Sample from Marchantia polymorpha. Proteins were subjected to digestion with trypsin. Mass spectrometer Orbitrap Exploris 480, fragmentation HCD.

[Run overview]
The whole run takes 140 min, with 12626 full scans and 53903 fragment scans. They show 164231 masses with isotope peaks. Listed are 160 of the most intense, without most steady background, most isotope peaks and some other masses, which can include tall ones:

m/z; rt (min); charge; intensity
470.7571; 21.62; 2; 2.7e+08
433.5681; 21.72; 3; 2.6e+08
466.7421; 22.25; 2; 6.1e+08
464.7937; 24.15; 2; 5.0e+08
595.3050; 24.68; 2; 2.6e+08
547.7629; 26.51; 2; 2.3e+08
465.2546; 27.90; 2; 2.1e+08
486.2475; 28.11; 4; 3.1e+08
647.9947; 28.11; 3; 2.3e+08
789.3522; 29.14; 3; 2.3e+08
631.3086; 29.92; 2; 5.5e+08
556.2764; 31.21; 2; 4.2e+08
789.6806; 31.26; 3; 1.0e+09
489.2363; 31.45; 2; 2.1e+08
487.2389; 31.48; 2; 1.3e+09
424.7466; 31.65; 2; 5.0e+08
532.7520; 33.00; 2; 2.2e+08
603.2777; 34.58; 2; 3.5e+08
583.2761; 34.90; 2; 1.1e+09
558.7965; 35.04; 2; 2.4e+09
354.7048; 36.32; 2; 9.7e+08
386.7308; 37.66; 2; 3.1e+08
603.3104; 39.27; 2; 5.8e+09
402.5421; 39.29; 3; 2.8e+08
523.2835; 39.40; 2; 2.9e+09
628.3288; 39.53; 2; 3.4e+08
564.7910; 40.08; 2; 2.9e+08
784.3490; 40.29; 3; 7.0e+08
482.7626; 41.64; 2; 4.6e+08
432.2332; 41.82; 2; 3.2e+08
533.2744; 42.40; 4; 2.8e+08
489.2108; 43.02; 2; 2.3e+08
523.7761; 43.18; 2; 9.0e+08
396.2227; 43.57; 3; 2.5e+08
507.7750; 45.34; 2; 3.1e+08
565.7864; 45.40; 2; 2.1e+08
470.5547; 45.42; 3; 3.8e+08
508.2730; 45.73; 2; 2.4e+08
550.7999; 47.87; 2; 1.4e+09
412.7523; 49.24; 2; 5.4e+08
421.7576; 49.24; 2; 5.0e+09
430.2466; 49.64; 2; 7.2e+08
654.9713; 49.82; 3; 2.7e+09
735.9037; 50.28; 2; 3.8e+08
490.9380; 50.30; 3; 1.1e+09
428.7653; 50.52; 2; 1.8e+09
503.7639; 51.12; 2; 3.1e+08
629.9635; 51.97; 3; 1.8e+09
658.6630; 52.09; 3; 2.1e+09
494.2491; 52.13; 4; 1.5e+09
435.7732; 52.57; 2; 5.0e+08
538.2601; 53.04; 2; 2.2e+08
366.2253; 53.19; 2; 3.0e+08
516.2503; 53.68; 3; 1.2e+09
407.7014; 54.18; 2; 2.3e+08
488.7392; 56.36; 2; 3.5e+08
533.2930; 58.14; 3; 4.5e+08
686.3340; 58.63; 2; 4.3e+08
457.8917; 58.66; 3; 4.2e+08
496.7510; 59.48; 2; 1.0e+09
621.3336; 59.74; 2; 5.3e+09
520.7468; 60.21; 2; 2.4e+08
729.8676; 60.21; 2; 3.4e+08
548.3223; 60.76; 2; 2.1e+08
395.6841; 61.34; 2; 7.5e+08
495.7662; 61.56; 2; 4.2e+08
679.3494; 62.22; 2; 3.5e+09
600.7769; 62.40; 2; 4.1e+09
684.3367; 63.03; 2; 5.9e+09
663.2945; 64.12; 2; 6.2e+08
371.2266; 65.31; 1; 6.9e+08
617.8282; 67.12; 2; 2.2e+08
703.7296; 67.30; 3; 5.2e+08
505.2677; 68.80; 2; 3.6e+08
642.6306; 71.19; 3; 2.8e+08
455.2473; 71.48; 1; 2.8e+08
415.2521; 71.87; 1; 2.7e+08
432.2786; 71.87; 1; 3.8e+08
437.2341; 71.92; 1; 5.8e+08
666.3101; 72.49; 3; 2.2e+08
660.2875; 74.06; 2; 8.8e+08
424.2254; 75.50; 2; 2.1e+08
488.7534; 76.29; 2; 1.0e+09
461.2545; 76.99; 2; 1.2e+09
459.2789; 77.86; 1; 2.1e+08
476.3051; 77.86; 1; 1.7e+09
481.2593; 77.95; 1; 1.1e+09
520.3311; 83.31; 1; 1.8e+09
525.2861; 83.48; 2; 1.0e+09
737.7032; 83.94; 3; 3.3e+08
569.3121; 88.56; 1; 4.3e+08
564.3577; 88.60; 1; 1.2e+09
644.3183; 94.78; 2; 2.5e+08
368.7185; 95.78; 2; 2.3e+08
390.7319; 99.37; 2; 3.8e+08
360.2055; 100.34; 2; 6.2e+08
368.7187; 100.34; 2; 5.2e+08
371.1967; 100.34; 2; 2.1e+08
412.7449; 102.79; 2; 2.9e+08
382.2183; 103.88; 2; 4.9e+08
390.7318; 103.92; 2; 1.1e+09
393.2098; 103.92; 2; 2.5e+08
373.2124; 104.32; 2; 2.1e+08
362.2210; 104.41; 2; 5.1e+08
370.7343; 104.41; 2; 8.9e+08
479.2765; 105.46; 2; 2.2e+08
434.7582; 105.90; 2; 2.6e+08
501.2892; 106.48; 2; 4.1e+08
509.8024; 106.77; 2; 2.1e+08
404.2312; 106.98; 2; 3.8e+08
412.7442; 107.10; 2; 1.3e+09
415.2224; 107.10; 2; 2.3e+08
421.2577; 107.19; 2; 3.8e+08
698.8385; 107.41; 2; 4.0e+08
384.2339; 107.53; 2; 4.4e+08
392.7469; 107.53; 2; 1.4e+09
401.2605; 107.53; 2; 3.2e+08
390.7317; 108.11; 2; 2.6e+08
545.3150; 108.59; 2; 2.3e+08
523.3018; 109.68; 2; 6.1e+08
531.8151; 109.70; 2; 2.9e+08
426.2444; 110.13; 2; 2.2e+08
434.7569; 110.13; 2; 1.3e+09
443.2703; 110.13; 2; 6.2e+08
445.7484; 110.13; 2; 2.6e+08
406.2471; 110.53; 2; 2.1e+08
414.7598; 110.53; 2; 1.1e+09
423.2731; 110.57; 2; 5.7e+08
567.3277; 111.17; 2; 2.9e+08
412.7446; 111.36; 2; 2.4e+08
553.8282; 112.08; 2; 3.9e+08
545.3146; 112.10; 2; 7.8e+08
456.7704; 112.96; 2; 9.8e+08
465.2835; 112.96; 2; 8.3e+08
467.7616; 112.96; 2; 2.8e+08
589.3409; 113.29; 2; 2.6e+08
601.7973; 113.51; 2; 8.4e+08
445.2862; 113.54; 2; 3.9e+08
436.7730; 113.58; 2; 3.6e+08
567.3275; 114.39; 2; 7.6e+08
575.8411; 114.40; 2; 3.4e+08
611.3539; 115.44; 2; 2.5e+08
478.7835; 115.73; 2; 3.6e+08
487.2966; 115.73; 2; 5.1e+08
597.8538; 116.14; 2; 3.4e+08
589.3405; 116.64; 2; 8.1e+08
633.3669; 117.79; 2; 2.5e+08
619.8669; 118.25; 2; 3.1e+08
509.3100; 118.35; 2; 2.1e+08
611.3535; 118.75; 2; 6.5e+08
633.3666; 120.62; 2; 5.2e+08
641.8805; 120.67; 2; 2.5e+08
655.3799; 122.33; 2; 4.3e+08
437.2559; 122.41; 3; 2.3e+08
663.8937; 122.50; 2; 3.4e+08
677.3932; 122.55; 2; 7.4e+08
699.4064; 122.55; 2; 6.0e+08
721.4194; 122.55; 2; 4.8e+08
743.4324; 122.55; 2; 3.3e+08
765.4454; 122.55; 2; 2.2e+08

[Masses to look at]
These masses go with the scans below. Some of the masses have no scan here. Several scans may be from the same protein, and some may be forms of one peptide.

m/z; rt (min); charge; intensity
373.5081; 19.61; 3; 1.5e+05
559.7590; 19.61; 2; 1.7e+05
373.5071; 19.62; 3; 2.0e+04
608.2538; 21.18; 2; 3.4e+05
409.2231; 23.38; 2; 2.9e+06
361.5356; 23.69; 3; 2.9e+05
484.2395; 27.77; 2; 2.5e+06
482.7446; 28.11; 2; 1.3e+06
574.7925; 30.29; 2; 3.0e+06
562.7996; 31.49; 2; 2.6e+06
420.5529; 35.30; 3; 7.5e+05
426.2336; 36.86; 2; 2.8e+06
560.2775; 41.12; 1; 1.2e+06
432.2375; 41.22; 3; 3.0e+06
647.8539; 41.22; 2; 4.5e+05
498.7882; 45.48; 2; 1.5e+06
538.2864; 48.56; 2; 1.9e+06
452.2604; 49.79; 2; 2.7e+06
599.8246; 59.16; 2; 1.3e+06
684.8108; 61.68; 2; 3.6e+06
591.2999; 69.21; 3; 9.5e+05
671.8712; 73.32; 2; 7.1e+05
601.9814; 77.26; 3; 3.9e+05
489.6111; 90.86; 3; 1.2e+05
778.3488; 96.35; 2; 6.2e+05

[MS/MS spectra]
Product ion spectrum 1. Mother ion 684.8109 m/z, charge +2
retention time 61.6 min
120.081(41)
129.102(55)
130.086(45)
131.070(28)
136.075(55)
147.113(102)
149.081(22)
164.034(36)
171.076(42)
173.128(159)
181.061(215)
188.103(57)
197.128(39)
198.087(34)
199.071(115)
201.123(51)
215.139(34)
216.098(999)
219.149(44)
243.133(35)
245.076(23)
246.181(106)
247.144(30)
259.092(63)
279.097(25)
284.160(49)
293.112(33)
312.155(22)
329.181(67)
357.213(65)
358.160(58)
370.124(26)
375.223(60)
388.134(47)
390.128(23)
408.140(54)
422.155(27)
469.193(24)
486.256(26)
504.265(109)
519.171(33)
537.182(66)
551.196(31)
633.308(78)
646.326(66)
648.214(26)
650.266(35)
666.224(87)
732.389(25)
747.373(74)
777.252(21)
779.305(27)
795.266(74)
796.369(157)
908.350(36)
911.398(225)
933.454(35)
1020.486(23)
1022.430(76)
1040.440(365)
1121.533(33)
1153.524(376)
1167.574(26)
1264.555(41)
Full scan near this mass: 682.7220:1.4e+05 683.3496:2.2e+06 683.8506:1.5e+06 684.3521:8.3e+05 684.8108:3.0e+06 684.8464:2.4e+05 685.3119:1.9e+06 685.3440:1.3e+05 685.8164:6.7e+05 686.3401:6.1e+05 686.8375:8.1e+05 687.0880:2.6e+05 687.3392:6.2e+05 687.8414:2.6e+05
Assignments:
| m/z | ion |
|---|---|
| 147.11 | y1 |
| 246.18 | y2 |
| 375.22 | y3 |
| 504.27 | y4 |
| 633.31 | y5 |
| 796.37 | y6 |
| 911.40 | y7 |
| 1040.44 | y8 |
| 1153.52 | y9 |
| 216.10 | b2 |
| 329.18 | b3 |
| 129.10 | y1-H2O |
| 130.09 | y1-NH3 |
| 357.21 | y3-H2O |
| 486.26 | y4-H2O |
| 1022.43 | y8-H2O |
| 1264.56 | y10-NH3 |
| 198.09 | b2-H2O |
| 199.07 | b2-NH3 |
| 312.16 | b3-NH3 |
| 188.10 | a2 |
| 215.14 | int IE-CO |
| 243.13 | int IE |
| 245.08 | int ED |
| 259.09 | int EE |
| 279.10 | int DY |
| 293.11 | int YE |
| 358.16 | int IED |
| 370.12 | int EEE-H2O |
| 388.13 | int EEE |
| 390.13 | int EDY-H2O |
| 408.14 | int EDY |
| 422.16 | int YEE |
| 537.18 | int EDYE |
| 551.20 | int YEEE |
| 136.08 | Y immonium |
Rank 1: SQIEDYEEEVK
Assignment confidence: 99%
Next best: nothing close

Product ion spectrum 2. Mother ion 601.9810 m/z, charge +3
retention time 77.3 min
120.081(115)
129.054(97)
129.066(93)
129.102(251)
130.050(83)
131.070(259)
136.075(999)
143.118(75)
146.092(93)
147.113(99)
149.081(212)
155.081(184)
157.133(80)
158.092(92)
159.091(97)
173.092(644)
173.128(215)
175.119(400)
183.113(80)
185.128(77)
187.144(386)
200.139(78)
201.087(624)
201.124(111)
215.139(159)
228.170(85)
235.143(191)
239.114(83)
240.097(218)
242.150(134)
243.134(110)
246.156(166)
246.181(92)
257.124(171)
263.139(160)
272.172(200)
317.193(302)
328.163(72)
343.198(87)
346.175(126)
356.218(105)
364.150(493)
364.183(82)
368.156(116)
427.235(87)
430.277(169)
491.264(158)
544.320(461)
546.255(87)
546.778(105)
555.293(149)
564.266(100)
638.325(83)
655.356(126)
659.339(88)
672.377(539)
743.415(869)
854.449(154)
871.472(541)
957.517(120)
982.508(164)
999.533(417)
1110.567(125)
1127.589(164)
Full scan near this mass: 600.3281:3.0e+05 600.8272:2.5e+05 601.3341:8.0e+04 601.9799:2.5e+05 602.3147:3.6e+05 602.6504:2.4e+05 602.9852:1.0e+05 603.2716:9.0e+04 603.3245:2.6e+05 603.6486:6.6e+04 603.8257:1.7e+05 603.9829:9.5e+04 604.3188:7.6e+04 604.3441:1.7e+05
Assignments:
| m/z | ion |
|---|---|
| 175.12 | y1 |
| 246.16 | y2 |
| 317.19 | y3 |
| 430.28 | y4 |
| 544.32 | y5 |
| 672.38 | y6 |
| 743.42 | y7 |
| 871.47 | y8 |
| 999.53 | y9 |
| 1127.59 | y10 |
| 201.09 | b2 |
| 364.15 | b3 |
| 564.27 | b5 |
| 158.09 | y1-NH3 |
| 655.36 | y6-NH3 |
| 854.45 | y8-NH3 |
| 982.51 | y9-NH3 |
| 1110.57 | y10-NH3 |
| 546.26 | b5-H2O |
| 659.34 | b6-H2O |
| 173.09 | a2 |
| 157.13 | int LA-CO |
| 173.13 | int VT-CO |
| 183.11 | int VT-H2O |
| 185.13 | int LA |
| 187.14 | int TL-CO |
| 201.12 | int VT |
| 215.14 | int TL |
| 235.14 | int YV-CO |
| 242.15 | int LQ |
| 257.12 | int QQ |
| 263.14 | int YV |
| 328.16 | int QQA |
| 343.20 | int TLQ |
| 136.08 | Y immonium |
Rank 1: AEYVTLQQQAQNLAAR
Assignment confidence: 99%
Next best: nothing close

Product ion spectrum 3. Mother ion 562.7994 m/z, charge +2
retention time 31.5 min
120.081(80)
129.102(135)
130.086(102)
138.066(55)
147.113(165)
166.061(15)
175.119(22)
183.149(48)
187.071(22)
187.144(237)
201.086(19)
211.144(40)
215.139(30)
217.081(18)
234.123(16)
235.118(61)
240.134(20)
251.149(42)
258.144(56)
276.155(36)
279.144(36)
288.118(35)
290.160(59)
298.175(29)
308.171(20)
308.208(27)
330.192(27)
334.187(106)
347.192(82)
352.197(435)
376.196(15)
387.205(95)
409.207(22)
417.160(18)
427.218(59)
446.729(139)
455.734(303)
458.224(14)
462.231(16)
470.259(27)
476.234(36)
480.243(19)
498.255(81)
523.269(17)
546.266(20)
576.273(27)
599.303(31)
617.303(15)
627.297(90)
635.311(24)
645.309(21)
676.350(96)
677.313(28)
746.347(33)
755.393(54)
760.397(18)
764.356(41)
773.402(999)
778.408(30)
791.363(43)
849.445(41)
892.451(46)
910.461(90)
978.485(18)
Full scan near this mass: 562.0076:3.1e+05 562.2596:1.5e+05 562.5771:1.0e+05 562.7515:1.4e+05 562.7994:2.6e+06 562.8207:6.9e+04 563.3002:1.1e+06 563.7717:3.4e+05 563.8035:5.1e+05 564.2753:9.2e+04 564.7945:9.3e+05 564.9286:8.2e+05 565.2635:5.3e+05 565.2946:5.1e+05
Assignments:
| m/z | ion |
|---|---|
| 147.11 | y1 |
| 276.16 | y2 |
| 347.19 | y3 |
| 476.23 | y4 |
| 676.35 | y6 |
| 773.40 | y7 |
| 387.21 | y7 2+ |
| 910.46 | y8 |
| 455.73 | y8 2+ |
| 215.14 | b2 |
| 352.20 | b3 |
| 778.41 | b7 |
| 849.45 | b8 |
| 978.49 | b9 |
| 129.10 | y1-H2O |
| 130.09 | y1-NH3 |
| 258.14 | y2-H2O |
| 458.22 | y4-H2O |
| 755.39 | y7-H2O |
| 892.45 | y8-H2O |
| 446.73 | y8-H2O 2+ |
| 334.19 | b3-H2O |
| 760.40 | b7-H2O |
| 187.14 | a2 |
| 183.15 | int PL-CO |
| 201.09 | int EA |
| 211.14 | int PL |
| 217.08 | int SE |
| 235.12 | int HP |
| 251.15 | int LH |
| 288.12 | int SEA |
| 298.18 | int PLS |
| 417.16 | int SEAE |
| 427.22 | int PLSE |
| 498.26 | int PLSEA |
| 627.30 | int PLSEAE |
Rank 1: TLHPLSEAEK
Assignment confidence: 99%
Next best: nothing close

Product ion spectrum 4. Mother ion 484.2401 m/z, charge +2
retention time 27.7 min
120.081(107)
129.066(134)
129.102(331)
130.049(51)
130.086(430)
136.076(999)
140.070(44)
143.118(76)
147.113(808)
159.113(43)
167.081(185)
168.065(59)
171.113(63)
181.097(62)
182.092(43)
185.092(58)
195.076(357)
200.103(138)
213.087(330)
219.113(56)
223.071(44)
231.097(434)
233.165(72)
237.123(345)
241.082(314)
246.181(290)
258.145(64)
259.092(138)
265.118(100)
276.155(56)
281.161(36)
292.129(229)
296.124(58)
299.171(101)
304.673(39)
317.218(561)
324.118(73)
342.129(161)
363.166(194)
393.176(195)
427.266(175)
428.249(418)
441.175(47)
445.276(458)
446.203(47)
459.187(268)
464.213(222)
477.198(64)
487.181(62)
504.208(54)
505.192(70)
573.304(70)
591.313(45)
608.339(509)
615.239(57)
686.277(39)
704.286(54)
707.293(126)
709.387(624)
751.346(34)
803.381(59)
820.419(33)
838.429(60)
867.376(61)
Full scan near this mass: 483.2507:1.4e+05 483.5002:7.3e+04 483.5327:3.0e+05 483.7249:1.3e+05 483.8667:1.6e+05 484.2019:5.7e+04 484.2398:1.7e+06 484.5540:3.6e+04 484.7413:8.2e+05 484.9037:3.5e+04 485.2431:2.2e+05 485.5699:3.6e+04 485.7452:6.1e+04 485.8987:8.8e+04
Assignments:
| m/z | ion |
|---|---|
| 147.11 | y1 |
| 246.18 | y2 |
| 317.22 | y3 |
| 445.28 | y4 |
| 608.34 | y5 |
| 304.67 | y5 2+ |
| 709.39 | y6 |
| 838.43 | y7 |
| 259.09 | b2 |
| 129.10 | y1-H2O |
| 130.09 | y1-NH3 |
| 427.27 | y4-H2O |
| 428.25 | y4-NH3 |
| 591.31 | y5-NH3 |
| 820.42 | y7-H2O |
| 241.08 | b2-H2O |
| 342.13 | b3-H2O |
| 505.19 | b4-H2O |
| 704.29 | b6-H2O |
| 231.10 | a2 |
| 143.12 | int AV-CO |
| 171.11 | int AV |
| 200.10 | int QA |
| 237.12 | int TY-CO |
| 265.12 | int TY |
| 292.13 | int YQ |
| 299.17 | int QAV |
| 363.17 | int YQA |
| 393.18 | int TYQ |
| 464.21 | int TYQA |
| 136.08 | Y immonium |
Rank 1: EETYQAVK
Assignment confidence: 99%
Next best: nothing close

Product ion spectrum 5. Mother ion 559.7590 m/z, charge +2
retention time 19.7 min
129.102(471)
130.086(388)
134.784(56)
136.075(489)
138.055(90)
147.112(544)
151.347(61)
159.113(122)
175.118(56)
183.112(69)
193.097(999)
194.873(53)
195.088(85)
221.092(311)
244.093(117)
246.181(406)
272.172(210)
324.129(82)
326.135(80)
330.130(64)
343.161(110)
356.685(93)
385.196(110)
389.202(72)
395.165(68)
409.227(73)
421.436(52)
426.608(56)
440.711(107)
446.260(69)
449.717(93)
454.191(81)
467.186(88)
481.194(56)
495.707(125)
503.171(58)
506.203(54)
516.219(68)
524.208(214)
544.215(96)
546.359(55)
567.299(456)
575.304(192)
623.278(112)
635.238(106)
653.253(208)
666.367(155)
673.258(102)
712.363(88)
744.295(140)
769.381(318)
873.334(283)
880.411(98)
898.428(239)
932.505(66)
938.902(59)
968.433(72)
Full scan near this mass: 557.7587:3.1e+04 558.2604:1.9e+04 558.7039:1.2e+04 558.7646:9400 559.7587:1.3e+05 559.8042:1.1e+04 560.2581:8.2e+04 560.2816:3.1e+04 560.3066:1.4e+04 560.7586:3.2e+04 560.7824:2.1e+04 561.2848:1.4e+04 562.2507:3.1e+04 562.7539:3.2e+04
Assignments:
| m/z | ion |
|---|---|
| 147.11 | y1 |
| 246.18 | y2 |
| 446.26 | y4 |
| 575.30 | y5 |
| 712.36 | y6 |
| 356.69 | y6 2+ |
| 769.38 | y7 |
| 385.20 | y7 2+ |
| 898.43 | y8 |
| 449.72 | y8 2+ |
| 221.09 | b2 |
| 544.22 | b5 |
| 673.26 | b6 |
| 744.30 | b7 |
| 873.33 | b8 |
| 129.10 | y1-H2O |
| 130.09 | y1-NH3 |
| 880.41 | y8-H2O |
| 440.71 | y8-H2O 2+ |
| 193.10 | a2 |
| 516.22 | a5 |
| 195.09 | int GH |
| 324.13 | int EGH |
| 330.13 | int EAE |
| 395.17 | int GHEA |
| 467.19 | int HEAE |
| 136.08 | Y immonium |
Rank 1: GYEGHEAEVK
Assignment confidence: 99%
Next best: nothing close

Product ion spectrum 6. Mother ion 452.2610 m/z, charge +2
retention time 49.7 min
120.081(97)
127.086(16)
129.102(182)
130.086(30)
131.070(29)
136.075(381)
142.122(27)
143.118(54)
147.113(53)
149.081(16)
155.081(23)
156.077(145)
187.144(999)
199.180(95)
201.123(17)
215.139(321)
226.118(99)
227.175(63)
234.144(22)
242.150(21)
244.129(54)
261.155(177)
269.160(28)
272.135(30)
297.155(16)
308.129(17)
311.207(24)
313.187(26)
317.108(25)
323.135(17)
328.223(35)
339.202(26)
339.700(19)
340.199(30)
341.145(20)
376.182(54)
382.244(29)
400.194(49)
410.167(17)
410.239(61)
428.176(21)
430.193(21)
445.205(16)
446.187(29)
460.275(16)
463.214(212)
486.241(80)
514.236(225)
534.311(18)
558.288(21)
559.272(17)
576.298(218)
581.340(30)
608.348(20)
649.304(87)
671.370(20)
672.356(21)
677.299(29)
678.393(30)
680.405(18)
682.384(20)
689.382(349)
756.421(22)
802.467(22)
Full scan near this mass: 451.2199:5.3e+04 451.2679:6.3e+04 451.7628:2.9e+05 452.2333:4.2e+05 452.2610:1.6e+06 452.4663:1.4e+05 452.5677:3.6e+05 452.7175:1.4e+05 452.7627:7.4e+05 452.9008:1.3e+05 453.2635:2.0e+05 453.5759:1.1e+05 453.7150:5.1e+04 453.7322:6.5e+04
Assignments:
| m/z | ion |
|---|---|
| 147.11 | y1 |
| 261.16 | y2 |
| 376.18 | y3 |
| 463.21 | y4 |
| 576.30 | y5 |
| 689.38 | y6 |
| 802.47 | y7 |
| 215.14 | b2 |
| 328.22 | b3 |
| 129.10 | y1-H2O |
| 130.09 | y1-NH3 |
| 244.13 | y2-NH3 |
| 445.21 | y4-H2O |
| 446.19 | y4-NH3 |
| 558.29 | y5-H2O |
| 559.27 | y5-NH3 |
| 671.37 | y6-H2O |
| 672.36 | y6-NH3 |
| 187.14 | a2 |
| 199.18 | int LL-CO |
| 201.12 | int LS |
| 227.18 | int LL |
| 317.11 | int SDN |
| 430.19 | int LSDN |
Rank 1: TLLLSDNK
Assignment confidence: 99%
Next best: nothing close

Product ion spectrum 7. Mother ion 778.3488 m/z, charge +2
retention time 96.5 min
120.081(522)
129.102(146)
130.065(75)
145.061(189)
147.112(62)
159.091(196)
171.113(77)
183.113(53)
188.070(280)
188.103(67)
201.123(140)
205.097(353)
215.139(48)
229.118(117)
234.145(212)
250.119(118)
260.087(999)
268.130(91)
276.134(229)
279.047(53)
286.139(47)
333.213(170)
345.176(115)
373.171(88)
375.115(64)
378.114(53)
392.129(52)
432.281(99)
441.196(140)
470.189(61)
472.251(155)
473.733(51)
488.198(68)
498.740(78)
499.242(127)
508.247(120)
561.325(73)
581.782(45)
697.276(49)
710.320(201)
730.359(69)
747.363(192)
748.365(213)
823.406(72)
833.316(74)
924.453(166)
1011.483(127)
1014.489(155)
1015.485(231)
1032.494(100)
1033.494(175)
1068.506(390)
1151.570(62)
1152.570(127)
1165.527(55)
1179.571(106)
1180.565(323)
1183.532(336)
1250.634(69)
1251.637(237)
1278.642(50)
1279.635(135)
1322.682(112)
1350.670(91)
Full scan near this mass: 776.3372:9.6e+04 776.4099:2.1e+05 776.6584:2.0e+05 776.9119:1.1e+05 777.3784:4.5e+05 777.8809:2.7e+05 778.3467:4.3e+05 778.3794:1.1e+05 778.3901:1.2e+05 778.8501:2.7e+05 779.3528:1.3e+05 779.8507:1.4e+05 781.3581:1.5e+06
Assignments:
| m/z | ion |
|---|---|
| 147.11 | y1 |
| 234.15 | y2 |
| 333.21 | y3 |
| 432.28 | y4 |
| 561.33 | y5 |
| 710.32 | y6 |
| 823.41 | y7 |
| 924.45 | y8 |
| 1011.48 | y9 |
| 1068.51 | y10 |
| 1183.53 | y11 |
| 145.06 | b2 |
| 260.09 | b3 |
| 373.17 | b4 |
| 488.20 | b5 |
| 129.10 | y1-H2O |
| 1165.53 | y11-H2O |
| 470.19 | b5-H2O |
| 345.18 | a4 |
| 286.14 | int GDL |
| 378.11 | int C[Methylthio]EV |
| 392.13 | int IC[Methylthio]E |
Rank 1: SGDLDGSTIC[Methylthio]EVVSK
Assignment confidence: 99%
Next best: nothing close

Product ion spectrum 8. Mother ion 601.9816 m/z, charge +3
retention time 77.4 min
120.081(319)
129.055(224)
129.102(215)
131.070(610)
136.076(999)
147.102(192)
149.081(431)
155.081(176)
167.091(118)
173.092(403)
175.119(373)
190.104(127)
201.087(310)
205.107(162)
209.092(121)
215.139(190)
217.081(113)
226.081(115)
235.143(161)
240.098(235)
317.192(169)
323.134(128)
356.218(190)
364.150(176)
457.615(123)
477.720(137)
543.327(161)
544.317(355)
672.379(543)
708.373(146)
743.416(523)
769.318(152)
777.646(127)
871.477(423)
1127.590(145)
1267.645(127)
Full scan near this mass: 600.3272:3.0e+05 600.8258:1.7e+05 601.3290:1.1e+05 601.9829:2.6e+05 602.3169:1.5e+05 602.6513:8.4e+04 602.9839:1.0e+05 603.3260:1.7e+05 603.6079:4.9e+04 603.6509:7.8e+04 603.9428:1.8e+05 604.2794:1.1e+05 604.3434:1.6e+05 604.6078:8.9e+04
The same precursor as scan 2 and at about the same time. Recurring here: that scan's b3, y1, y3, y5, y6, y7, y8 and y10.
Assignments:
| m/z | ion |
|---|---|
| 175.12 | y1 |
| 317.19 | y3 |
| 544.32 | y5 |
| 672.38 | y6 |
| 743.42 | y7 |
| 871.48 | y8 |
| 1127.59 | y10 |
| 201.09 | b2 |
| 364.15 | b3 |
| 173.09 | a2 |
| 215.14 | int TL |
| 136.08 | Y immonium |
Rank 1: AEYVTLQQQAQNLAAR
Assignment confidence: 99%
Next best: nothing close

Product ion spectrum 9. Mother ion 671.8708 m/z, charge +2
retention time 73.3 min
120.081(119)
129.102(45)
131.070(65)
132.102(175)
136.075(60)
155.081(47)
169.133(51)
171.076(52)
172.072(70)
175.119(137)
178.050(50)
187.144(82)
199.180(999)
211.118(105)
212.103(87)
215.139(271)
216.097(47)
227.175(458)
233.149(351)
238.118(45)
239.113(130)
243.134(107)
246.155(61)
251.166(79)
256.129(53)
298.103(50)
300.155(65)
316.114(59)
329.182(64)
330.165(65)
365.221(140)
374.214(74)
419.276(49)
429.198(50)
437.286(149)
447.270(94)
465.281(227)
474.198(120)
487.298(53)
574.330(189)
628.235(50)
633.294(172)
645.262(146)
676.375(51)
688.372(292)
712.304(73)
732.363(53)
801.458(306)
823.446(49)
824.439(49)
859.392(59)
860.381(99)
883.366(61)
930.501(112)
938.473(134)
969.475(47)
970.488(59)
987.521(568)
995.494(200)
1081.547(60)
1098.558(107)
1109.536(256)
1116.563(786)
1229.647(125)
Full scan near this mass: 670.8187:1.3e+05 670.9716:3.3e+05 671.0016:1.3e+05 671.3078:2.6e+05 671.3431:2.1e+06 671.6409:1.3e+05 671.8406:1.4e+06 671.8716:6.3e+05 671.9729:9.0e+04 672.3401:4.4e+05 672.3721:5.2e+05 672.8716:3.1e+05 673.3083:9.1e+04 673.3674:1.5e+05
Assignments:
| m/z | ion |
|---|---|
| 175.12 | y1 |
| 246.16 | y2 |
| 374.21 | y3 |
| 487.30 | y4 |
| 574.33 | y5 |
| 688.37 | y6 |
| 801.46 | y7 |
| 930.50 | y8 |
| 987.52 | y9 |
| 1116.56 | y10 |
| 1229.65 | y11 |
| 227.18 | b2 |
| 970.49 | y9-NH3 |
| 1098.56 | y10-H2O |
| 199.18 | a2 |
| 215.14 | int LE-CO |
| 243.13 | int LE |
| 298.10 | int EGE-H2O |
| 300.16 | int LEG |
| 316.11 | int EGE |
| 329.18 | int SLQ |
| 429.20 | int LEGE |
Rank 1: ILEGELNSLQAR
Assignment confidence: 99%
Next best: nothing close

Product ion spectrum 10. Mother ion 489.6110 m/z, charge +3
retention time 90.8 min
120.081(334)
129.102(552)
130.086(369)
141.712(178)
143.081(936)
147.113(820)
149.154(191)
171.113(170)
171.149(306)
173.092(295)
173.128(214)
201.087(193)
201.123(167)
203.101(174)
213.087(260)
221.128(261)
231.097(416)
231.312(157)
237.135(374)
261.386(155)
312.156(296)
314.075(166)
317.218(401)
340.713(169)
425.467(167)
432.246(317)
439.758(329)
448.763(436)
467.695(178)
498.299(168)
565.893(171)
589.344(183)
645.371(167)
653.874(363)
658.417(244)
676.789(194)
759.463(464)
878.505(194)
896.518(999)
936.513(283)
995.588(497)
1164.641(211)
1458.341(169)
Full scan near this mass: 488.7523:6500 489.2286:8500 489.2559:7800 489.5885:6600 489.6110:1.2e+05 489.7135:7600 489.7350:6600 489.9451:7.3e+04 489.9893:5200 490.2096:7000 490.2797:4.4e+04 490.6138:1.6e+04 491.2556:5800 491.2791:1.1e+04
Assignments:
| m/z | ion |
|---|---|
| 147.11 | y1 |
| 317.22 | y3 |
| 432.25 | y4 |
| 658.42 | y6 |
| 759.46 | y7 |
| 896.52 | y8 |
| 448.76 | y8 2+ |
| 995.59 | y9 |
| 498.30 | y9 2+ |
| 143.08 | b2 |
| 129.10 | y1-H2O |
| 130.09 | y1-NH3 |
| 878.51 | y8-H2O |
| 439.76 | y8-H2O 2+ |
| 653.87 | y12-H2O 2+ |
| 171.11 | int GL |
| 173.09 | int AE-CO |
| 173.13 | int TV-CO |
| 201.09 | int AE |
| 201.12 | int TV |
| 203.10 | int ET-CO |
| 213.09 | int ET-H2O |
| 231.10 | int ET |
| 237.14 | int VH |
Rank 1: AAETVVHTLLDGLK
Assignment confidence: 99%
Next best: nothing close

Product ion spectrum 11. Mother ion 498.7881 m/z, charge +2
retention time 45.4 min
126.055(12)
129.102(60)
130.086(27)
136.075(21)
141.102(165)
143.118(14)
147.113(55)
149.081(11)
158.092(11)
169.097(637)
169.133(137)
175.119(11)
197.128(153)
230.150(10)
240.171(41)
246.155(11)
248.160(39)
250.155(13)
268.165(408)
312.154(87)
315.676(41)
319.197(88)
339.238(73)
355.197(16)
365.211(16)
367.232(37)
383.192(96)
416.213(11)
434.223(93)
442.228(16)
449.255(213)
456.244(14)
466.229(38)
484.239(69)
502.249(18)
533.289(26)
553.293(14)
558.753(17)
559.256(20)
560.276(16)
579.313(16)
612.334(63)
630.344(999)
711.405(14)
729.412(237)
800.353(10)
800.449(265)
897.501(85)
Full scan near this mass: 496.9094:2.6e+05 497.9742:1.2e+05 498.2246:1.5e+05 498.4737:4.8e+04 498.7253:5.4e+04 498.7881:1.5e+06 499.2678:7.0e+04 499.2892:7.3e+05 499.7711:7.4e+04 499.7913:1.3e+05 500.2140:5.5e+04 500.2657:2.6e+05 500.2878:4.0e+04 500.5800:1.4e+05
Assignments:
| m/z | ion |
|---|---|
| 147.11 | y1 |
| 248.16 | y2 |
| 319.20 | y3 |
| 434.22 | y4 |
| 533.29 | y5 |
| 630.34 | y6 |
| 315.68 | y6 2+ |
| 729.41 | y7 |
| 365.21 | y7 2+ |
| 800.45 | y8 |
| 897.50 | y9 |
| 449.26 | y9 2+ |
| 197.13 | b2 |
| 268.17 | b3 |
| 367.23 | b4 |
| 129.10 | y1-H2O |
| 130.09 | y1-NH3 |
| 230.15 | y2-H2O |
| 416.21 | y4-H2O |
| 612.33 | y6-H2O |
| 711.41 | y7-H2O |
| 250.16 | b3-H2O |
| 169.13 | a2 |
| 240.17 | a3 |
| 339.24 | a4 |
| 141.10 | int PA-CO |
| 169.10 | int PA |
| 312.15 | int PVD |
| 383.19 | int PVDA |
| 484.24 | int PVDAT |
| 579.31 | int PAVPVD |
Rank 1: VPAVPVDATK
Assignment confidence: 99%
Next best: nothing close

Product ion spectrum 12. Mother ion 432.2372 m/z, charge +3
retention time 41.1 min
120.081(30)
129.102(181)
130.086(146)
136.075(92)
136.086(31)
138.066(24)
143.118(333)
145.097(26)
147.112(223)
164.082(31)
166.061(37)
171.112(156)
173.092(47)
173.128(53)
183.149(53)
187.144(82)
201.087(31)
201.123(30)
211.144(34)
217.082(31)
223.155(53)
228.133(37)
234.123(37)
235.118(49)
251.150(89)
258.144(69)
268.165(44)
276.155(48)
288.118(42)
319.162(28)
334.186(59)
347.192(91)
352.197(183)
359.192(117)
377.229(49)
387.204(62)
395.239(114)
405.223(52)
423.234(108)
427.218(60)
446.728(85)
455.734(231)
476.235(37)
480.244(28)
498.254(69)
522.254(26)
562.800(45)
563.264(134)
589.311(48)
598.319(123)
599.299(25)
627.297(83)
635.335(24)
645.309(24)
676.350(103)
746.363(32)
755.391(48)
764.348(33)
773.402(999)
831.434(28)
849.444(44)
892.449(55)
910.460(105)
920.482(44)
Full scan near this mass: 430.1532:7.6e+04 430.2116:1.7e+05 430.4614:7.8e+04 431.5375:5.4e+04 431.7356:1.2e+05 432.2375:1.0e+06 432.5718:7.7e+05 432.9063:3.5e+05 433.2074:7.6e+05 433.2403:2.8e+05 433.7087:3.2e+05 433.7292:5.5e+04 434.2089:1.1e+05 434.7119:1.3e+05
Against scan 3, the neutral mass is about 170.11 Da heavier. Recurring here: that scan's y2, y3, y4, y6, y7, y7 2+, y8 and y8 2+.
Assignments:
| m/z | ion |
|---|---|
| 147.11 | y1 |
| 276.16 | y2 |
| 347.19 | y3 |
| 476.24 | y4 |
| 563.26 | y5 |
| 676.35 | y6 |
| 773.40 | y7 |
| 387.20 | y7 2+ |
| 910.46 | y8 |
| 455.73 | y8 2+ |
| 562.80 | y10 2+ |
| 598.32 | y11 2+ |
| 171.11 | b2 |
| 129.10 | y1-H2O |
| 130.09 | y1-NH3 |
| 258.14 | y2-H2O |
| 755.39 | y7-H2O |
| 892.45 | y8-H2O |
| 446.73 | y8-H2O 2+ |
| 589.31 | y11-H2O 2+ |
| 143.12 | a2 |
| 145.10 | int AT-CO |
| 173.09 | int AT |
| 173.13 | int LS-CO |
| 183.15 | int PL-CO |
| 201.09 | int EA |
| 201.12 | int LS |
| 211.14 | int PL |
| 217.08 | int SE |
| 223.16 | int LH-CO |
| 235.12 | int HP |
| 251.15 | int LH |
| 288.12 | int SEA |
| 334.19 | int TLH-H2O |
| 352.20 | int TLH |
| 423.23 | int ATLH |
| 427.22 | int PLSE |
| 498.25 | int PLSEA |
| 627.30 | int PLSEAE |
Rank 1: VATLHPLSEAEK
Assignment confidence: 99%
Next best: nothing close

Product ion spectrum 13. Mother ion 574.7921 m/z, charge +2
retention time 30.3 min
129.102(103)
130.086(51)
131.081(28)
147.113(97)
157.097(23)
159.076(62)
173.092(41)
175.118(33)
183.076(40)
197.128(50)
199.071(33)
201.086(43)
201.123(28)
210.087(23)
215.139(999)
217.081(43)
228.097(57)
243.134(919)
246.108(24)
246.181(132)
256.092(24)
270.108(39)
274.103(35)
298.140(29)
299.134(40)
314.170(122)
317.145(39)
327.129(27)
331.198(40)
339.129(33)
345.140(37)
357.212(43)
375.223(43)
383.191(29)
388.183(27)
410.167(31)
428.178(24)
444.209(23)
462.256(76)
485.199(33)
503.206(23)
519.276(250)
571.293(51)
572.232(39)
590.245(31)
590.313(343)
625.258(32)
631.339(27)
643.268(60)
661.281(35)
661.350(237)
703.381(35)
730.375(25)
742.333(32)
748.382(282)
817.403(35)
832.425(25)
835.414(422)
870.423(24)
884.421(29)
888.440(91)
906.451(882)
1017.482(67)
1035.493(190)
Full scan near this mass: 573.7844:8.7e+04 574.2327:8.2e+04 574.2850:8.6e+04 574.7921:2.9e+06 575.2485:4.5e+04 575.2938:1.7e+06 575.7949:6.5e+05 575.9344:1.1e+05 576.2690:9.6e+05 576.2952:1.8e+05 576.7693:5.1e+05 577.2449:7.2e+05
Assignments:
| m/z | ion |
|---|---|
| 147.11 | y1 |
| 246.18 | y2 |
| 375.22 | y3 |
| 462.26 | y4 |
| 519.28 | y5 |
| 590.31 | y6 |
| 661.35 | y7 |
| 748.38 | y8 |
| 835.41 | y9 |
| 906.45 | y10 |
| 1035.49 | y11 |
| 243.13 | b2 |
| 314.17 | b3 |
| 129.10 | y1-H2O |
| 130.09 | y1-NH3 |
| 357.21 | y3-H2O |
| 730.38 | y8-H2O |
| 817.40 | y9-H2O |
| 888.44 | y10-H2O |
| 1017.48 | y11-H2O |
| 383.19 | b4-H2O |
| 215.14 | a2 |
| 131.08 | int AS-CO |
| 159.08 | int AS |
| 173.09 | int EA-CO |
| 183.08 | int EA-H2O |
| 199.07 | int SE-H2O |
| 201.09 | int EA |
| 217.08 | int SE |
| 228.10 | int ASS-H2O |
| 246.11 | int ASS |
| 256.09 | int GSE-H2O |
| 274.10 | int GSE |
| 317.15 | int ASSA |
| 345.14 | int AGSE |
Rank 1: LEASSAAGSEVK
Assignment confidence: 99%
Next best: nothing close

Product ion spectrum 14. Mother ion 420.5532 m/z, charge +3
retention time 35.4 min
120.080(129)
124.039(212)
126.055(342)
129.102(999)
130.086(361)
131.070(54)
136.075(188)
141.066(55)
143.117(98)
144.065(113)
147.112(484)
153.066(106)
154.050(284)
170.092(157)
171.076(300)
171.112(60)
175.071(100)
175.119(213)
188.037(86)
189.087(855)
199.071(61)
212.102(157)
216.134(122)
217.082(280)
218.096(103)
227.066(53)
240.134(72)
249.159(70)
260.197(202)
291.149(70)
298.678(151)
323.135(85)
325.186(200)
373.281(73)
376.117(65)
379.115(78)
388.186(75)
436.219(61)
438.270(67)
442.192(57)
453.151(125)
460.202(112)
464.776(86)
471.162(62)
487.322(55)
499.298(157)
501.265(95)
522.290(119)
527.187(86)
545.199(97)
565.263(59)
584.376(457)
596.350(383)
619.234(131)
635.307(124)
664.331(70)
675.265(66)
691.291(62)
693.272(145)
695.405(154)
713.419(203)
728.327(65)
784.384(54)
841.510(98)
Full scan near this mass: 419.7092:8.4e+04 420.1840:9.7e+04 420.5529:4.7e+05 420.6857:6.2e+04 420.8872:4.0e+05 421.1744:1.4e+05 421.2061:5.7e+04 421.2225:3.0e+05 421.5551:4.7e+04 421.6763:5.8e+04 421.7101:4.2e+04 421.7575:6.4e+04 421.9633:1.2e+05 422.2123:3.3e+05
Assignments:
| m/z | ion |
|---|---|
| 147.11 | y1 |
| 260.20 | y2 |
| 373.28 | y3 |
| 487.32 | y4 |
| 584.38 | y5 |
| 713.42 | y6 |
| 841.51 | y7 |
| 464.78 | y8 2+ |
| 522.29 | y9 2+ |
| 217.08 | b2 |
| 129.10 | y1-H2O |
| 130.09 | y1-NH3 |
| 695.41 | y6-H2O |
| 199.07 | b2-H2O |
| 189.09 | a2 |
| 325.19 | int PNL |
| 438.27 | int PNLL |
| 460.20 | int EDSK |
Rank 1: SEDSKEPNLLK
Assignment confidence: 99%
Next best: nothing close

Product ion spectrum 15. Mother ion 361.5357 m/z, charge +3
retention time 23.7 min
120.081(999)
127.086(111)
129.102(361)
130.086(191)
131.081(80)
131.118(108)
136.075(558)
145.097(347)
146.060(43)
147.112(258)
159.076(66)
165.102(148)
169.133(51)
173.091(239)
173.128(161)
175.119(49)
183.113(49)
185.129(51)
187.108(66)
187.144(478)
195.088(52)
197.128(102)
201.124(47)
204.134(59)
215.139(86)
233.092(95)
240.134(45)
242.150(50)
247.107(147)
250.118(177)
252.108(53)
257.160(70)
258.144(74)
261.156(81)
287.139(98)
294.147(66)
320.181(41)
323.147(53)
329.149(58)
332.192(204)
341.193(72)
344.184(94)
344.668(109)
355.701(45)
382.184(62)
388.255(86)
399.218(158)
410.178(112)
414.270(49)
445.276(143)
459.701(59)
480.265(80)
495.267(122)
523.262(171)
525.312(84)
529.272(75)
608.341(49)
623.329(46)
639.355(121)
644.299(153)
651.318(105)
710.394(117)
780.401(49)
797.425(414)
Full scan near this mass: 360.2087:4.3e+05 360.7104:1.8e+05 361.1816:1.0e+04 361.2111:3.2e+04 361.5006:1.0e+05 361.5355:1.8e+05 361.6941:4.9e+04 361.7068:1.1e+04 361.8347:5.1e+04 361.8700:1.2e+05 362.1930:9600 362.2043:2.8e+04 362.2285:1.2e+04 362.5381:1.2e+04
Assignments:
| m/z | ion |
|---|---|
| 147.11 | y1 |
| 388.26 | y3 |
| 525.31 | y4 |
| 639.36 | y5 |
| 320.18 | y5 2+ |
| 710.39 | y6 |
| 355.70 | y6 2+ |
| 797.43 | y7 |
| 399.22 | y7 2+ |
| 173.09 | b2 |
| 129.10 | y1-H2O |
| 130.09 | y1-NH3 |
| 257.16 | y2-H2O |
| 258.14 | y2-NH3 |
| 780.40 | y7-NH3 |
| 145.10 | a2 |
| 323.15 | int ANH |
| 410.18 | int SANH |
Rank 1: ATLSANHLQK
Assignment confidence: 99%
Next best: nothing close

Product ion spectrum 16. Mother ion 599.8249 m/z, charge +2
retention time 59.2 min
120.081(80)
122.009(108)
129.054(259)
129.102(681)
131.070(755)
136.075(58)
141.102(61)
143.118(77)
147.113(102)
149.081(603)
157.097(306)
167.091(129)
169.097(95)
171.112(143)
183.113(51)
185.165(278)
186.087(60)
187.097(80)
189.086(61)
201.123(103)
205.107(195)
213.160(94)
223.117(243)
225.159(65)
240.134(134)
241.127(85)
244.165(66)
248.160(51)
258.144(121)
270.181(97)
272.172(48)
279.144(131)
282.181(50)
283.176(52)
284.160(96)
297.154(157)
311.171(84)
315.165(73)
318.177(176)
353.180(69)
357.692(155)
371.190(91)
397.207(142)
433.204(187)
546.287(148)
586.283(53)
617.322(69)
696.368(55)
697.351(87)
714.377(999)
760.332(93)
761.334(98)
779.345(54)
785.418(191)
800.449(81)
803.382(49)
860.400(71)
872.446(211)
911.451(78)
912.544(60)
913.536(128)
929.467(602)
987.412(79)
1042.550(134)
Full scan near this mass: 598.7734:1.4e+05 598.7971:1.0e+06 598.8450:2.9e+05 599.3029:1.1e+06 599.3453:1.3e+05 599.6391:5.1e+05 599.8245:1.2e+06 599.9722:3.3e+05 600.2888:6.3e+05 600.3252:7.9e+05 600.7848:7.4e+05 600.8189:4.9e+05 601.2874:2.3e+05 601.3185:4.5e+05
Assignments:
| m/z | ion |
|---|---|
| 147.11 | y1 |
| 318.18 | y3 |
| 433.20 | y4 |
| 546.29 | y5 |
| 617.32 | y6 |
| 714.38 | y7 |
| 357.69 | y7 2+ |
| 785.42 | y8 |
| 872.45 | y9 |
| 929.47 | y10 |
| 1042.55 | y11 |
| 157.10 | b2 |
| 270.18 | b3 |
| 696.37 | y7-H2O |
| 697.35 | y7-NH3 |
| 911.45 | y10-H2O |
| 129.10 | a2 |
| 141.10 | int AP-CO |
| 143.12 | int LG-CO |
| 169.10 | int AP |
| 171.11 | int LG |
| 185.17 | int VL-CO |
| 213.16 | int VL |
| 240.13 | int APA |
| 258.14 | int LGS |
| 282.18 | int PAL |
| 397.21 | int PALD |
Rank 1: GVLGSAPALDGNK
Assignment confidence: 99%
Next best: nothing close

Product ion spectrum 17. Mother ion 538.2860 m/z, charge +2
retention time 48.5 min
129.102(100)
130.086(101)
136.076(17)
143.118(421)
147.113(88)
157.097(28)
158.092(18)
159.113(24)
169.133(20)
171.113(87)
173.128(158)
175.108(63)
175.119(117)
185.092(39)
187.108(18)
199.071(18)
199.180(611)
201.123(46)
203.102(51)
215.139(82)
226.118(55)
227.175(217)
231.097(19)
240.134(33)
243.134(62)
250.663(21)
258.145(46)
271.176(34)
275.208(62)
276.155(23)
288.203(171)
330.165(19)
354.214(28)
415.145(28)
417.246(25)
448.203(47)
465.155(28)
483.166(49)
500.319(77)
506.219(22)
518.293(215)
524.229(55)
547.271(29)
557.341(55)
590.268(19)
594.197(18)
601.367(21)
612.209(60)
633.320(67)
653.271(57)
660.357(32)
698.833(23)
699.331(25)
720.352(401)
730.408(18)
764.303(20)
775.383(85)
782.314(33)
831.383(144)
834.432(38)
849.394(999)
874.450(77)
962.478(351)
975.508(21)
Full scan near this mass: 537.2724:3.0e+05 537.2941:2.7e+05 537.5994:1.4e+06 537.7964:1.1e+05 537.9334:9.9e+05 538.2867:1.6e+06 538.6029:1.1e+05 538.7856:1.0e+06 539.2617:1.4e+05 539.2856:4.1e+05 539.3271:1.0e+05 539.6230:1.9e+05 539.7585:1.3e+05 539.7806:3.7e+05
Assignments:
| m/z | ion |
|---|---|
| 175.12 | y1 |
| 288.20 | y2 |
| 417.25 | y3 |
| 518.29 | y4 |
| 633.32 | y5 |
| 720.35 | y6 |
| 849.39 | y7 |
| 962.48 | y8 |
| 227.18 | b2 |
| 158.09 | y1-NH3 |
| 271.18 | y2-NH3 |
| 831.38 | y7-H2O |
| 199.18 | a2 |
| 203.10 | int TE-CO |
| 215.14 | int LE-CO |
| 231.10 | int TE |
| 243.13 | int LE |
| 330.17 | int LES |
Rank 1: ILESDTEIR
Assignment confidence: 99%
Next best: nothing close

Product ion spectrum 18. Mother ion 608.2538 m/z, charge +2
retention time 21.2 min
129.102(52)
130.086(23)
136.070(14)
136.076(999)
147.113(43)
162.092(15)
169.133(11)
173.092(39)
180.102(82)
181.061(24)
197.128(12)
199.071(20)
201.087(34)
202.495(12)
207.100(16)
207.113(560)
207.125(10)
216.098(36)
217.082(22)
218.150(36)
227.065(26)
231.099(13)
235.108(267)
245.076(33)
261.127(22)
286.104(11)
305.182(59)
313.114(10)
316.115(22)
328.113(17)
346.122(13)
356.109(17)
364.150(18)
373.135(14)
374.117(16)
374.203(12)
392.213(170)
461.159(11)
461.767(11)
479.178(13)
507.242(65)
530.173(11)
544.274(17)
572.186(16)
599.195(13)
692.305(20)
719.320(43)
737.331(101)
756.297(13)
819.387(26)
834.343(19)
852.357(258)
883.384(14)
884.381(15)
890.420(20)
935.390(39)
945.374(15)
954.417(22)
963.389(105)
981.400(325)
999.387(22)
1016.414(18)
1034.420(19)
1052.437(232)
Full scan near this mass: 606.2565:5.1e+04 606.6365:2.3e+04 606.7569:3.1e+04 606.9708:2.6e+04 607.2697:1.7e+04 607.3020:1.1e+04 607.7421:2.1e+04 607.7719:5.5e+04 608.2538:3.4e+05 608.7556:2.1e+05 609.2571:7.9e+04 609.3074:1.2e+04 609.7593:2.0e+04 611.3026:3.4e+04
Assignments:
| m/z | ion |
|---|---|
| 147.11 | y1 |
| 218.15 | y2 |
| 305.18 | y3 |
| 392.21 | y4 |
| 507.24 | y5 |
| 737.33 | y7 |
| 852.36 | y8 |
| 981.40 | y9 |
| 1052.44 | y10 |
| 235.11 | b2 |
| 364.15 | b3 |
| 479.18 | b4 |
| 129.10 | y1-H2O |
| 130.09 | y1-NH3 |
| 374.20 | y4-H2O |
| 719.32 | y7-H2O |
| 834.34 | y8-H2O |
| 963.39 | y9-H2O |
| 1034.42 | y10-H2O |
| 207.11 | a2 |
| 173.09 | int AE-CO |
| 199.07 | int TD-H2O |
| 201.09 | int AE |
| 217.08 | int TD |
| 227.07 | int ED-H2O |
| 231.10 | int ET |
| 245.08 | int ED |
| 316.12 | int AED |
| 328.11 | int DET-H2O |
| 346.12 | int DET |
| 356.11 | int EDE-H2O |
| 374.12 | int EDE |
| 136.08 | Y immonium |
Rank 1: YAEDETDSSAK
Assignment confidence: 99%
Next best: nothing close

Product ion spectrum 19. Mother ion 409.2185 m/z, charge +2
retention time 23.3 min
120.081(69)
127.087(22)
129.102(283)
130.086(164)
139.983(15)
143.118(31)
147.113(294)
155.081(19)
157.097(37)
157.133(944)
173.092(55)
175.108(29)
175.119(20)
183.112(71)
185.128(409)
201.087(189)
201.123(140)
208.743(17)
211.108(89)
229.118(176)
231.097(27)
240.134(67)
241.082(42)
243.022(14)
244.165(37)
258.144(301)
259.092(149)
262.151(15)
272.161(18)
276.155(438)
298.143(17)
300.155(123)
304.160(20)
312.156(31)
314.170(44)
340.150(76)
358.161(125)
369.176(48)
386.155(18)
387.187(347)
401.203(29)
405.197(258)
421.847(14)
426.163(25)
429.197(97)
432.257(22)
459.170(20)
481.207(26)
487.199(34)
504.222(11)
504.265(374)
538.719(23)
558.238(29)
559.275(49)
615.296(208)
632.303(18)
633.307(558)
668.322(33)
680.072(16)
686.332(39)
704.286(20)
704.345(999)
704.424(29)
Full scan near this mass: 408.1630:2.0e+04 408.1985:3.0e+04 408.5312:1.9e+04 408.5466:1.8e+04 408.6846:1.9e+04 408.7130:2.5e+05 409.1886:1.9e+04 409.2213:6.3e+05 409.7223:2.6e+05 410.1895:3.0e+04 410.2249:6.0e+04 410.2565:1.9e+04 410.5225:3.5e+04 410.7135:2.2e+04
Assignments:
| m/z | ion |
|---|---|
| 147.11 | y1 |
| 276.16 | y2 |
| 405.20 | y3 |
| 504.27 | y4 |
| 633.31 | y5 |
| 704.35 | y6 |
| 185.13 | b2 |
| 314.17 | b3 |
| 129.10 | y1-H2O |
| 130.09 | y1-NH3 |
| 258.14 | y2-H2O |
| 387.19 | y3-H2O |
| 615.30 | y5-H2O |
| 686.33 | y6-H2O |
| 157.13 | a2 |
| 173.09 | int AE-CO |
| 201.09 | int AE |
| 201.12 | int EV-CO |
| 211.11 | int EV-H2O |
| 229.12 | int EV |
| 231.10 | int EE-CO |
| 241.08 | int EE-H2O |
| 259.09 | int EE |
| 300.16 | int AEV |
| 340.15 | int EVE-H2O |
| 358.16 | int EVE |
| 429.20 | int AEVE |
| 487.20 | int EVEE |
Rank 1: LAEVEEK
Assignment confidence: 99%
Next best: nothing close

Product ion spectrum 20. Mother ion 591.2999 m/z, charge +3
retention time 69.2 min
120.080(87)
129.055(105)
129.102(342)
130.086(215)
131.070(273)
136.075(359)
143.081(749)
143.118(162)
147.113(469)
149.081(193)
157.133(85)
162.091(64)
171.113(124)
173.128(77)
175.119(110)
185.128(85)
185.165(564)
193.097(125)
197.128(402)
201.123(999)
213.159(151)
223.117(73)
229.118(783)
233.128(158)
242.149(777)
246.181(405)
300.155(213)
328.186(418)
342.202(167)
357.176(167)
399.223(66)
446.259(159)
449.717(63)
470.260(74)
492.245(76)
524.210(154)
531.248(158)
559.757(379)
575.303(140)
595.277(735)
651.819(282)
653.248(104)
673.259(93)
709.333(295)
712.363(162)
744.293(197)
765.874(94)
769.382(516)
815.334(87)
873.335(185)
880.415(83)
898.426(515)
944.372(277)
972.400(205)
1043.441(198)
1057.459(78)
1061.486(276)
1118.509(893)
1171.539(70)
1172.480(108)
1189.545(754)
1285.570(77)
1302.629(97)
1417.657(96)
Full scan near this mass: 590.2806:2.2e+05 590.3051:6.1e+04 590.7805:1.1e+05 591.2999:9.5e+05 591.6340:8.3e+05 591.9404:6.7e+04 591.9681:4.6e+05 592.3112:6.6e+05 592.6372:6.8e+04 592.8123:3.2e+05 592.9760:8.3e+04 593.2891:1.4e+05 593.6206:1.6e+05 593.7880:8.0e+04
Compared with scan 5, the neutral mass is about 653.37 Da heavier. Recurring here: scan 5's y1, y2, y4, y5, y6, y7, y8 and y8 2+.
Assignments:
| m/z | ion |
|---|---|
| 147.11 | y1 |
| 246.18 | y2 |
| 446.26 | y4 |
| 575.30 | y5 |
| 712.36 | y6 |
| 769.38 | y7 |
| 898.43 | y8 |
| 449.72 | y8 2+ |
| 1061.49 | y9 |
| 531.25 | y9 2+ |
| 1118.51 | y10 |
| 559.76 | y10 2+ |
| 1189.55 | y11 |
| 595.28 | y11 2+ |
| 1302.63 | y12 |
| 651.82 | y12 2+ |
| 1417.66 | y13 |
| 709.33 | y13 2+ |
| 765.87 | y14 2+ |
| 143.08 | b2 |
| 242.15 | b3 |
| 470.26 | b5 |
| 129.10 | y1-H2O |
| 130.09 | y1-NH3 |
| 880.42 | y8-H2O |
| 1171.54 | y11-H2O |
| 143.12 | int AV-CO |
| 157.13 | int IA-CO |
| 171.11 | int AV |
| 185.13 | int IA |
| 185.17 | int VI-CO |
| 201.12 | int ID-CO |
| 213.16 | int VI |
| 229.12 | int ID |
| 300.16 | int DIA |
| 328.19 | int VID |
| 342.20 | int IDI |
| 357.18 | int DIAG |
| 399.22 | int AVID |
| 136.08 | Y immonium |
Rank 1: AAVIDIAGYEGHEAEVK
Assignment confidence: 99%
Next best: nothing close

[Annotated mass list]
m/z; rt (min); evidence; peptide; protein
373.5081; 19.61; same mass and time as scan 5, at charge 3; GYEGHEAEVK; Dolichyl-diphosphooligosaccharide--protein glycosyltransferase subunit 2 (A0A176WLM7)
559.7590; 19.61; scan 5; GYEGHEAEVK; Dolichyl-diphosphooligosaccharide--protein glycosyltransferase subunit 2 (A0A176WLM7)
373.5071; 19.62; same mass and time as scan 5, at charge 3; GYEGHEAEVK; Dolichyl-diphosphooligosaccharide--protein glycosyltransferase subunit 2 (A0A176WLM7)
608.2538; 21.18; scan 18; YAEDETDSSAK; Dolichyl-diphosphooligosaccharide--protein glycosyltransferase subunit 2 (A0A176WLM7)
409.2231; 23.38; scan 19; LAEVEEK; starch synthase (A0AAF6AQA3)
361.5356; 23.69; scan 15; ATLSANHLQK; Dolichyl-diphosphooligosaccharide--protein glycosyltransferase subunit 2 (A0A176WLM7)
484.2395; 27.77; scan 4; EETYQAVK; Dolichyl-diphosphooligosaccharide--protein glycosyltransferase subunit 2 (A0A176WLM7)
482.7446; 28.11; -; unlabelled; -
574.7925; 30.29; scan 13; LEASSAAGSEVK; starch synthase (A0AAF6AQA3)
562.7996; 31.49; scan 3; TLHPLSEAEK; Dolichyl-diphosphooligosaccharide--protein glycosyltransferase subunit 2 (A0A176WLM7)
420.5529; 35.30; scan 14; SEDSKEPNLLK; Prephenate/arogenate dehydrogenase domain-containing protein (A0A176W000)
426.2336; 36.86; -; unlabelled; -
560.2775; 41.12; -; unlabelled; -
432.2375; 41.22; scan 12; VATLHPLSEAEK; Dolichyl-diphosphooligosaccharide--protein glycosyltransferase subunit 2 (A0A176WLM7)
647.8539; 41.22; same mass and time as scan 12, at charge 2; VATLHPLSEAEK; Dolichyl-diphosphooligosaccharide--protein glycosyltransferase subunit 2 (A0A176WLM7)
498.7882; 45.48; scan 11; VPAVPVDATK; Dolichyl-diphosphooligosaccharide--protein glycosyltransferase subunit 2 (A0A176WLM7)
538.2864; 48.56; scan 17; ILESDTEIR; starch synthase (A0AAF6AQA3)
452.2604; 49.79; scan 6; TLLLSDNK; Prephenate/arogenate dehydrogenase domain-containing protein (A0A176W000)
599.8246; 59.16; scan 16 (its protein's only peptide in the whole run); GVLGSAPALDGNK; RNA helicase (A0AAF6BKN8) (rests on one peptide)
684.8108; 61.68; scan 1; SQIEDYEEEVK; starch synthase (A0AAF6AQA3)
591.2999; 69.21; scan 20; AAVIDIAGYEGHEAEVK; Dolichyl-diphosphooligosaccharide--protein glycosyltransferase subunit 2 (A0A176WLM7)
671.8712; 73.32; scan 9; ILEGELNSLQAR; starch synthase (A0AAF6AQA3)
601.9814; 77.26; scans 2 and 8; AEYVTLQQQAQNLAAR; starch synthase (A0AAF6AQA3)
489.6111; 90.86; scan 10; AAETVVHTLLDGLK; Dolichyl-diphosphooligosaccharide--protein glycosyltransferase subunit 2 (A0A176WLM7)
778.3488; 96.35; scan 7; SGDLDGSTIC[Methylthio]EVVSK; Dolichyl-diphosphooligosaccharide--protein glycosyltransferase subunit 2 (A0A176WLM7)

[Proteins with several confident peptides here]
- Scans 1, 2, 8, 9, 13, 17 and 19: 6 peptides of starch synthase (Mp_1g14910, A0AAF6AQA3). These scans cover residues 272-283, 299-326, 330-340, 377-383 and 470-478 of its 1082 residues.
- Scans 3, 4, 5, 7, 10, 11, 12, 15, 18 and 20: 10 peptides of Dolichyl-diphosphooligosaccharide--protein glycosyltransferase subunit 2 (AXG93_3105s1190, A0A176WLM7). These scans cover residues 24-35, 54-61, 68-82, 111-124, 177-187, 197-213, 458-467 and 566-575 of its 695 residues.
- Scans 6 and 14: 2 peptides of Prephenate/arogenate dehydrogenase domain-containing protein (AXG93_4324s1360, A0A176W000). These scans cover residues 354-364 and 372-379 of its 420 residues.